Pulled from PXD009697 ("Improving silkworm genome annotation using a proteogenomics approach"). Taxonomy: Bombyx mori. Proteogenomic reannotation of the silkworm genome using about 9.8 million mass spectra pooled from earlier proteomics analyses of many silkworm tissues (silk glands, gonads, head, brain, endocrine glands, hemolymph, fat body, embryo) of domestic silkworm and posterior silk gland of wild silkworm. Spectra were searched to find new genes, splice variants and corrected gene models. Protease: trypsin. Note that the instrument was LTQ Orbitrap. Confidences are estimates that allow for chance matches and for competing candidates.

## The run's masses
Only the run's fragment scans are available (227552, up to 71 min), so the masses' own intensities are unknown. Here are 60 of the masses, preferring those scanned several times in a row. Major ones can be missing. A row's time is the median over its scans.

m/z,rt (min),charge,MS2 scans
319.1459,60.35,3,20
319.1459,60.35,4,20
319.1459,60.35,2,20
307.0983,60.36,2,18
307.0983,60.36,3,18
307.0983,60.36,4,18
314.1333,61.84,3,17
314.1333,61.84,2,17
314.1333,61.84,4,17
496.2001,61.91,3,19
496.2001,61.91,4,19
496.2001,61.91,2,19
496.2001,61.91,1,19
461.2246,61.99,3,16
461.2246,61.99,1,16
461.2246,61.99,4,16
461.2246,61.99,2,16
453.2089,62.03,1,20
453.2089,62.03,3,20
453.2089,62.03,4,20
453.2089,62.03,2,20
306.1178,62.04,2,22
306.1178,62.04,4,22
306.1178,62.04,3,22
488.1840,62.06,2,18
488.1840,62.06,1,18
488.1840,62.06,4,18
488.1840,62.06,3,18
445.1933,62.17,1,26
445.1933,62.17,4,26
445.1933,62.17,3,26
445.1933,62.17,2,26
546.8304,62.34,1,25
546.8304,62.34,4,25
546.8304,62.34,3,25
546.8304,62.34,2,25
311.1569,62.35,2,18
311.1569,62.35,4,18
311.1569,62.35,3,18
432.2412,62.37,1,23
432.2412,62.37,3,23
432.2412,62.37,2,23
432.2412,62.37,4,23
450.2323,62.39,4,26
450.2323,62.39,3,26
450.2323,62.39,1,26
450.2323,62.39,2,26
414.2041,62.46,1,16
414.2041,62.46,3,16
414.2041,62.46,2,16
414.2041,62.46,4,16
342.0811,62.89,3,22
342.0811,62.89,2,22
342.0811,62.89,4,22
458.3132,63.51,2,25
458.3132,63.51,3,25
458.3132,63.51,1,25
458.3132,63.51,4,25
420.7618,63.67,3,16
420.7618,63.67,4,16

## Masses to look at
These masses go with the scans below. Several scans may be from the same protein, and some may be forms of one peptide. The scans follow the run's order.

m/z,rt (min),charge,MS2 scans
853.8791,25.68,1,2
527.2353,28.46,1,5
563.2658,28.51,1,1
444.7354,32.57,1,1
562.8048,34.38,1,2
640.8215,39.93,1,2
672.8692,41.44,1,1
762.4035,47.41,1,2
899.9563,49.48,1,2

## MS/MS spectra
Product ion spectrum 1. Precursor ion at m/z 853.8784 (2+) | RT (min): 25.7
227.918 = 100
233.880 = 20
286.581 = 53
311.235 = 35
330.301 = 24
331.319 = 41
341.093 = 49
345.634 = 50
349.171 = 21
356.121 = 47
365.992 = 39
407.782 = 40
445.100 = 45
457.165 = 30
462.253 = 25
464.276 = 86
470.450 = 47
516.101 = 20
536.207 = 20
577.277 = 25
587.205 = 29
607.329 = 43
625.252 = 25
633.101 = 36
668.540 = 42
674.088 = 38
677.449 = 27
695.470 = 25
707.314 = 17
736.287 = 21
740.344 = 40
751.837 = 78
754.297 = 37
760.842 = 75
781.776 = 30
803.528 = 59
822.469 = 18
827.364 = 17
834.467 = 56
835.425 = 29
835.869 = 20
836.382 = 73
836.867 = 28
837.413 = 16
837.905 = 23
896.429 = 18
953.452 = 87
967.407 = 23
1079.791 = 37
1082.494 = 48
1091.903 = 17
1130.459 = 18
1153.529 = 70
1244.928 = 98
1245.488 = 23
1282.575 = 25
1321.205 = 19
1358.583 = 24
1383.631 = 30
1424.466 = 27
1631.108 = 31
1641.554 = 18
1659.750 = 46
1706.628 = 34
Peaks accounted for: y9 = 953.452 | y14-18^2 = 751.837 | y14^2 = 760.842 | y11 = 1153.529 | y10 = 1082.494 | y6 = 740.344 | b7 = 754.297 | y13 = 1383.631 | b6 = 625.252 | y12 = 1282.575 | y4 = 462.253 | y5 = 577.277 | b13 = 1358.583 | b12 = 1245.488 | b10 = 967.407 | b7-18 = 736.287 | y3 = 349.171 | b5-18 = 536.207 | y8 = 896.429 | b11 = 1130.459
Proposed peptide: GEHTEAEGGVYDISN(+0.98)K
Posterior probability: 95%
From: arginine kinase (AK, K4PWX1)

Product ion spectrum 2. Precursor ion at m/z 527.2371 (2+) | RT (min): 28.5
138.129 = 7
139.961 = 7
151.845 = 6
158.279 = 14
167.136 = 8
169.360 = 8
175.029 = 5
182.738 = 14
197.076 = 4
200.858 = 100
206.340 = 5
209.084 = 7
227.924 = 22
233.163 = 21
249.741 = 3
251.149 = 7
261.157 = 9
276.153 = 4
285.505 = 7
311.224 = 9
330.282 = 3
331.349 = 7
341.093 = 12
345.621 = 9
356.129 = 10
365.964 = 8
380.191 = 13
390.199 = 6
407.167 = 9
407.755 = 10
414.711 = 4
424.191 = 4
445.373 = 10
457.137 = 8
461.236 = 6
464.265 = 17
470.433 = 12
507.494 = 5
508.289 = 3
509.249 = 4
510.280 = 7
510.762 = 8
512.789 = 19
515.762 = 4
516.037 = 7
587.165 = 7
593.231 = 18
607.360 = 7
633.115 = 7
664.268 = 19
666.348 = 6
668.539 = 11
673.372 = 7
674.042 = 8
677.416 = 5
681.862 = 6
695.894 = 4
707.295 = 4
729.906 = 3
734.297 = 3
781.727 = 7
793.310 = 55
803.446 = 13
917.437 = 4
Peaks accounted for: y7 = 793.310 | a2 = 233.163 | y6 = 664.268 | y5 = 593.231 | b2 = 261.157 | y3 = 407.167 | b4 = 461.236 | b3 = 390.199
Proposed peptide: FLQ[+0.9840]AAN[+0.9840]AC[+58.0055]R
Posterior probability: 40%
From: arginine kinase (AK, K4PWX1), if the peptide is right

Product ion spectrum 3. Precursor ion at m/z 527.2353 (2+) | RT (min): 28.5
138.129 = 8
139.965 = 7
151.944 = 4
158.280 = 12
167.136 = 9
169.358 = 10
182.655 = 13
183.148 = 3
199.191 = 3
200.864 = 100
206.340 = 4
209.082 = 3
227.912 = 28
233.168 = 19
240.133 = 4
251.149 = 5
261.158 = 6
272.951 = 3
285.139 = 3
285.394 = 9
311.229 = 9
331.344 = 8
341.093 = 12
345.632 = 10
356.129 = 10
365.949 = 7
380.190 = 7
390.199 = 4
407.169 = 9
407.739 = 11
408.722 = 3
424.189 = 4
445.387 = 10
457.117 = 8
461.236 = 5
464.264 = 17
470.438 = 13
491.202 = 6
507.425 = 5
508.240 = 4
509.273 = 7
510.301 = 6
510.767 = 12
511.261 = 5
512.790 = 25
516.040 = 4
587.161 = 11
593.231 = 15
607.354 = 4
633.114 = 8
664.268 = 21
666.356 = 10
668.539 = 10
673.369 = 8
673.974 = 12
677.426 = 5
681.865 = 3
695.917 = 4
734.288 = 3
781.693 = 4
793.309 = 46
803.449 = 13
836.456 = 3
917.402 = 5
Peaks accounted for: y7 = 793.309 | y6 = 664.268 | y5 = 593.231 | y3 = 407.169 | b2 = 261.158 | b4 = 461.236 | b3 = 390.199
Proposed peptide: FLQ[+0.9840]AAN[+0.9840]AC[+58.0055]R
Posterior probability: 40%
From: arginine kinase (AK, K4PWX1), if the peptide is right

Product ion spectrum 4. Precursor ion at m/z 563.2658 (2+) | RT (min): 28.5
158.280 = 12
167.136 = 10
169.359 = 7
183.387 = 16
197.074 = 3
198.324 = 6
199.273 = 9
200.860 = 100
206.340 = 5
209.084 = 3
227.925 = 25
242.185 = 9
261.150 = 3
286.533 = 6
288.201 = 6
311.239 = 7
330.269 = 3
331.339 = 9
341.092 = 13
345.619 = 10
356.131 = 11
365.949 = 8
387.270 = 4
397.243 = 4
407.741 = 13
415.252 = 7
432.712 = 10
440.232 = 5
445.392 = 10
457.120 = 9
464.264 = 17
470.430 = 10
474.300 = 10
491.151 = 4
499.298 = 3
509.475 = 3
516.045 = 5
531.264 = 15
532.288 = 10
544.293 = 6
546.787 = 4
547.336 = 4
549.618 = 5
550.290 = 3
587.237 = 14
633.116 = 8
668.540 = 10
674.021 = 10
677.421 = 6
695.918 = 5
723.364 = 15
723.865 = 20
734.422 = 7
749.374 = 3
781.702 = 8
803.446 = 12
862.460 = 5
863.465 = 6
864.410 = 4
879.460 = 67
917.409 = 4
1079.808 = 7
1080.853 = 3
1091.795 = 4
Peaks accounted for: parent-64^2 = 531.264 | y4 = 474.300 | y6 = 734.422 | y7 = 863.465 | y2 = 288.201 | y3 = 387.270
Proposed peptide: M(+15.99)DEM(+15.99)LSVIR
Posterior probability: 90%
From: ATPase ASNA1 homolog (101735717, A0A8R2AV96)

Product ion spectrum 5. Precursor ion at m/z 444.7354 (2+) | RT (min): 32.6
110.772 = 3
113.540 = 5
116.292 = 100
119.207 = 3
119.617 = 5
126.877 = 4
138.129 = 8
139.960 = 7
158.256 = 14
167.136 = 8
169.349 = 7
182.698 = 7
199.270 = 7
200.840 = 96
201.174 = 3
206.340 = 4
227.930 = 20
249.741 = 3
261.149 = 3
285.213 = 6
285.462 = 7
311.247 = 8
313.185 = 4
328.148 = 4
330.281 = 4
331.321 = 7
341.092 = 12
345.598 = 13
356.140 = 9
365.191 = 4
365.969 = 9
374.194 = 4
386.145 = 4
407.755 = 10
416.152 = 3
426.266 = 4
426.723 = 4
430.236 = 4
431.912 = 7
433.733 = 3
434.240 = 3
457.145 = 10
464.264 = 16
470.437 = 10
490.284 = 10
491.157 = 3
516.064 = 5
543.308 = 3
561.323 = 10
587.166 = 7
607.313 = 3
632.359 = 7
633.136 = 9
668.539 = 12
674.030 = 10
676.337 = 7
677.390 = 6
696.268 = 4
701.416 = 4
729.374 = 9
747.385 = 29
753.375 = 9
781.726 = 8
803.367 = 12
Peaks accounted for: y7 = 747.385 | y4 = 490.284 | y5 = 561.323 | y7-18 = 729.374 | y6 = 632.359 | b3 = 328.148 | y7^2 = 374.194 | y7-18^2 = 365.191 | y5-18 = 543.308
Proposed peptide: (+42.01)-VDAATLEK
Posterior probability: 90%
From: arginine kinase (AK, K4PWX1)

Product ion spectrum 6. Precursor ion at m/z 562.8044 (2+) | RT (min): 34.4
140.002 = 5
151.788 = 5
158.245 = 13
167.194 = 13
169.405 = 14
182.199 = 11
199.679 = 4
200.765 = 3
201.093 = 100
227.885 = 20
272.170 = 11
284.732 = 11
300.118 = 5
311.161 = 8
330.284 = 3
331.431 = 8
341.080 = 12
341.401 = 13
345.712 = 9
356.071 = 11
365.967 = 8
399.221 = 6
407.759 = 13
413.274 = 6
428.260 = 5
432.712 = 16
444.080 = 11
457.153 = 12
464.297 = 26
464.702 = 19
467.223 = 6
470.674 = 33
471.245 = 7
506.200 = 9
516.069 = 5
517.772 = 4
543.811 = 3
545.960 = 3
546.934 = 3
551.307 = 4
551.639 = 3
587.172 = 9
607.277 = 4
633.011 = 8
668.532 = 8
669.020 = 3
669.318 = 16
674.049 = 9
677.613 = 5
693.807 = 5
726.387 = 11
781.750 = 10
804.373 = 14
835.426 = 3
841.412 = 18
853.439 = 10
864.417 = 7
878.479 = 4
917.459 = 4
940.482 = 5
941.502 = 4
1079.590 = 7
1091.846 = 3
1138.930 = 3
Peaks accounted for: y9 = 841.412 | y2 = 272.170 | y8 = 726.387 | b10 = 853.439 | b4 = 399.221 | y10 = 940.482 | y4 = 428.260 | b10-18 = 835.426
Proposed peptide: ALVDGPGSGVPR
Posterior probability: 80%
From: Large ribosomal subunit protein eL14 (RpL14, Q5UAS4), if the peptide is right

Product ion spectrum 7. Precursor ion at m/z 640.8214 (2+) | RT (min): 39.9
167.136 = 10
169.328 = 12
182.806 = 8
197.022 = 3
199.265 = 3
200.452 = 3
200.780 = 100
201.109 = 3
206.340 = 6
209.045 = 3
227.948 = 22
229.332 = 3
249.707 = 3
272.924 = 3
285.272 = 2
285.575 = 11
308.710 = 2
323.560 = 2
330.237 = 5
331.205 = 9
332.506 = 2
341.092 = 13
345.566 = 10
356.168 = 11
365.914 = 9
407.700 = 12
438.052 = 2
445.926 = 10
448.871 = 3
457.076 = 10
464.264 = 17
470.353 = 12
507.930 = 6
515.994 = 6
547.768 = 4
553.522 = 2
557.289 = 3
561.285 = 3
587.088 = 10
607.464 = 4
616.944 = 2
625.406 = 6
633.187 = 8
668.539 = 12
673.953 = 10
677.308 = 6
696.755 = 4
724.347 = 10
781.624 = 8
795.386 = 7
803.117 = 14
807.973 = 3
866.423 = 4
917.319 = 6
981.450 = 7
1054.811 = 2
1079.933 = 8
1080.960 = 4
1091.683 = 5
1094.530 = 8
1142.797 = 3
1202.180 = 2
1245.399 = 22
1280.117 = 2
Peaks accounted for: y6 = 724.347 | y10 = 1094.530 | y7 = 795.386 | y9 = 981.450 | y8 = 866.423 | y10^2 = 547.768 | y5 = 561.285 | b6 = 557.289
Proposed peptide: SVLDAAYDAIDK
Posterior probability: 90%
From: Lipocalin/cytosolic fatty-acid binding domain-containing protein (A0A8R1WL13)

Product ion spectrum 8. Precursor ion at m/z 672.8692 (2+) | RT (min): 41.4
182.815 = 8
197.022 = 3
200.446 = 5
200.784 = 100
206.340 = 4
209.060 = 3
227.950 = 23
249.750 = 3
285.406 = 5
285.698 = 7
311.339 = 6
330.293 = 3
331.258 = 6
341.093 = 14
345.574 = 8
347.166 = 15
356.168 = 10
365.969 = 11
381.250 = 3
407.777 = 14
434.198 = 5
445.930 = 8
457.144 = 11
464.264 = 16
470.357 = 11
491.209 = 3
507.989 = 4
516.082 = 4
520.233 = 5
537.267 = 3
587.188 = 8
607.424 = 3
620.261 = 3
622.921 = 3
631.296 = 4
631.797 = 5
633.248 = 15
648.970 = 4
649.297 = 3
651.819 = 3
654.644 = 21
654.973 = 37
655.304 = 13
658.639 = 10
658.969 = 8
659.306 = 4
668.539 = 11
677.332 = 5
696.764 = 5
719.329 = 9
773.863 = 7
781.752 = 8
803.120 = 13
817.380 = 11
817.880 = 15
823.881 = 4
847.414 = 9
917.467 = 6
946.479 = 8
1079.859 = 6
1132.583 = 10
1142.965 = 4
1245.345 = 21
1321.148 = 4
Peaks accounted for: y10 = 1132.583 | y7 = 847.414 | y8 = 946.479 | y4 = 520.233 | b4-18 = 381.250
Proposed peptide: LVSVVDVIDQ(+0.98)TR
Posterior probability: 60%
From: Large ribosomal subunit protein eL14 (RpL14, Q5UAS4), if the peptide is right

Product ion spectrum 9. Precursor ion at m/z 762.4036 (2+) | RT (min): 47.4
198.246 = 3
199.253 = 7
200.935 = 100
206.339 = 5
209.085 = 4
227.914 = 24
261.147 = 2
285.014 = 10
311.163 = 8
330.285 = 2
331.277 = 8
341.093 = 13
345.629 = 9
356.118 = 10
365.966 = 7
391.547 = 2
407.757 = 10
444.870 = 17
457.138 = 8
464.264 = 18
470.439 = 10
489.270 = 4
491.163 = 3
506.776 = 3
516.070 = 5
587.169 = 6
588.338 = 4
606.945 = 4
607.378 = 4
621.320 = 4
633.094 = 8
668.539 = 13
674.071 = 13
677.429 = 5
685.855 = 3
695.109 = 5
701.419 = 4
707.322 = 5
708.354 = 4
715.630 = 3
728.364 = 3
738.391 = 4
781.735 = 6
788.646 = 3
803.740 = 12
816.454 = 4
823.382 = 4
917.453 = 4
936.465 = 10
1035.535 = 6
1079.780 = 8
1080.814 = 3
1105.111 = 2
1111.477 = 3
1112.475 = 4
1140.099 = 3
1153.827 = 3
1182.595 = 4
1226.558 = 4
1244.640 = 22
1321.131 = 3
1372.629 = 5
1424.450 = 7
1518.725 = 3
Peaks accounted for: y8 = 936.465 | y9 = 1035.535 | y7 = 823.382 | y5 = 621.320 | b6 = 701.419 | b4 = 489.270 | y6 = 708.354 | y10 = 1182.595 | b5 = 588.338 | b7 = 816.454
Proposed peptide: N(+0.98)ILFVIN(+0.98)SPDVYK
Posterior probability: 80%
From: Nascent polypeptide associated complex protein alpha subunit (732899, Q1HQ81), if the peptide is right

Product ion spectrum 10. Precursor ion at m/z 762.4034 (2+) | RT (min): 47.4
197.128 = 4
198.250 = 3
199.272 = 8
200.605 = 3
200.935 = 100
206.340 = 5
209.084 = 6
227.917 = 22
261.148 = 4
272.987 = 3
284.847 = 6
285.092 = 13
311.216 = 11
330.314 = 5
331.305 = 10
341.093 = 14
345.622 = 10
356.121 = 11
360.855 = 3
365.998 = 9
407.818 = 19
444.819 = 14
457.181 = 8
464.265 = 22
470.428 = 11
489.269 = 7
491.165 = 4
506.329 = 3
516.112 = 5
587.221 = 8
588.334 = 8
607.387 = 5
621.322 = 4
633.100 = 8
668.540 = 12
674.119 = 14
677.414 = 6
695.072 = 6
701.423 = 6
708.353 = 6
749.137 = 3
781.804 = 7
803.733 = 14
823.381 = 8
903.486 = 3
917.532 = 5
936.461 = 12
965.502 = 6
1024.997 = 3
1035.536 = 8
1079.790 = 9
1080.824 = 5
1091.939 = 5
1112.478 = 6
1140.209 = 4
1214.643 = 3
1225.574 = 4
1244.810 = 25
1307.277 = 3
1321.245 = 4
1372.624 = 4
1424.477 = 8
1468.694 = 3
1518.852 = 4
Peaks accounted for: y8 = 936.461 | y7 = 823.381 | b5 = 588.334 | y9 = 1035.536 | b4 = 489.269 | b6 = 701.423 | y6 = 708.353 | y5 = 621.322 | b8 = 903.486 | b11 = 1214.643
Proposed peptide: N(+0.98)ILFVIN(+0.98)SPDVYK
Posterior probability: 70%
From: Nascent polypeptide associated complex protein alpha subunit (732899, Q1HQ81), if the peptide is right

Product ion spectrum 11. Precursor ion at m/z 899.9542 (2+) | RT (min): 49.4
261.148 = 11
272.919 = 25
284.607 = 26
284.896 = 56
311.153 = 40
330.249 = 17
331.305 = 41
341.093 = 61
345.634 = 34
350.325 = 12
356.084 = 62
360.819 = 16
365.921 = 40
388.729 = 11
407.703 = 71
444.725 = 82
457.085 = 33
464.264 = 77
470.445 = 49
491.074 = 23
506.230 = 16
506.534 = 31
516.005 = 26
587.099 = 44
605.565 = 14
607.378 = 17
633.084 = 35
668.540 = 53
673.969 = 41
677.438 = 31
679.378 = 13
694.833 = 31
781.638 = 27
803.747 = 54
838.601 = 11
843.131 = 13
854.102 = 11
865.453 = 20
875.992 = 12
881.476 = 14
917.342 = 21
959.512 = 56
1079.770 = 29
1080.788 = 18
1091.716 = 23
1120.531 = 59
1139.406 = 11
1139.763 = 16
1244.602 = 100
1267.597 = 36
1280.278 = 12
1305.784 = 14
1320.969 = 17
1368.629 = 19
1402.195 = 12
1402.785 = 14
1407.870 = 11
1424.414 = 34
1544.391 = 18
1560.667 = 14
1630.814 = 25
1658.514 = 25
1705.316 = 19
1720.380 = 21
Peaks accounted for: y10 = 1120.531 | y9 = 959.512 | y11 = 1267.597 | y12 = 1368.629 | b6 = 679.378
Proposed peptide: LGFLTFC[+58.0055]PTN[+0.9840]LGTTVR
Posterior probability: 70%
From: arginine kinase (AK, K4PWX1), if the peptide is right

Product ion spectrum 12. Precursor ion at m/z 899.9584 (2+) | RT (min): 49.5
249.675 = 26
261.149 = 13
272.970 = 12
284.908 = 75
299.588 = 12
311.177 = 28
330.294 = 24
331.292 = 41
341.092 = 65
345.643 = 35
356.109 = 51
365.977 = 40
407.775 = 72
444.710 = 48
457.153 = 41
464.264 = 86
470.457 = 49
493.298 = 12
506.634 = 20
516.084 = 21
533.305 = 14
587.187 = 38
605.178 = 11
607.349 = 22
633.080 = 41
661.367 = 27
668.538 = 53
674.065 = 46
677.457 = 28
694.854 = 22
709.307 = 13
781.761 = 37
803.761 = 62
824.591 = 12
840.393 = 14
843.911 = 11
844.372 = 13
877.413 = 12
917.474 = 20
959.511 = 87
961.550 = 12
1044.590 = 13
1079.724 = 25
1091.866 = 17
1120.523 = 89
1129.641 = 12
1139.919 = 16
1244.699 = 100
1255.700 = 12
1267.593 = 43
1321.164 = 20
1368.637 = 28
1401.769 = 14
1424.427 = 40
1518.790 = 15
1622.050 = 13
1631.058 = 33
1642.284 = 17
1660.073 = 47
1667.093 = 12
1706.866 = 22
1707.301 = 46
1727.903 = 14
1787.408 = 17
Peaks accounted for: y10 = 1120.523 | y9 = 959.511 | y11 = 1267.593 | y12 = 1368.637 | b6-18 = 661.367 | b7 = 840.393 | y5 = 533.305
Proposed peptide: LGFLTFC[+58.0055]PTN[+0.9840]LGTTVR
Posterior probability: 80%
From: arginine kinase (AK, K4PWX1), if the peptide is right

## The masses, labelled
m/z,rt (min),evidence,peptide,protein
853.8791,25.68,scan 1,GEHTEAEGGVYDISN(+0.98)K,arginine kinase (K4PWX1)
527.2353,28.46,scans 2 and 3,FLQ[+0.9840]AAN[+0.9840]AC[+58.0055]R (only a guess),"arginine kinase (K4PWX1), if the peptide is right"
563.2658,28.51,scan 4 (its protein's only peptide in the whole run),M(+15.99)DEM(+15.99)LSVIR,ATPase ASNA1 homolog (A0A8R2AV96) (rests on one peptide)
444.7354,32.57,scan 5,(+42.01)-VDAATLEK,arginine kinase (K4PWX1)
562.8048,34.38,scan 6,ALVDGPGSGVPR (uncertain),"RpL14, if the peptide is right"
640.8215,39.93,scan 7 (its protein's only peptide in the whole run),SVLDAAYDAIDK,Lipocalin/cytosolic fatty-acid binding domain-containing protein (A0A8R1WL13) (rests on one peptide)
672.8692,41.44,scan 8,LVSVVDVIDQ(+0.98)TR (uncertain),"RpL14, if the peptide is right"
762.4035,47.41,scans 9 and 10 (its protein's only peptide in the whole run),N(+0.98)ILFVIN(+0.98)SPDVYK (uncertain),"Nascent polypeptide associated complex protein alpha subunit (Q1HQ81), if the peptide is right (rests on one peptide)"
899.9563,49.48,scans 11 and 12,LGFLTFC[+58.0055]PTN[+0.9840]LGTTVR (uncertain),"arginine kinase (K4PWX1), if the peptide is right"

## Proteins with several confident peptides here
- Scans 1 and 5: 2 peptides of arginine kinase (AK, K4PWX1). These scans cover residues 32-39 and 342-357 of its 385 residues. Scans 2, 3, 11 and 12 may belong here too.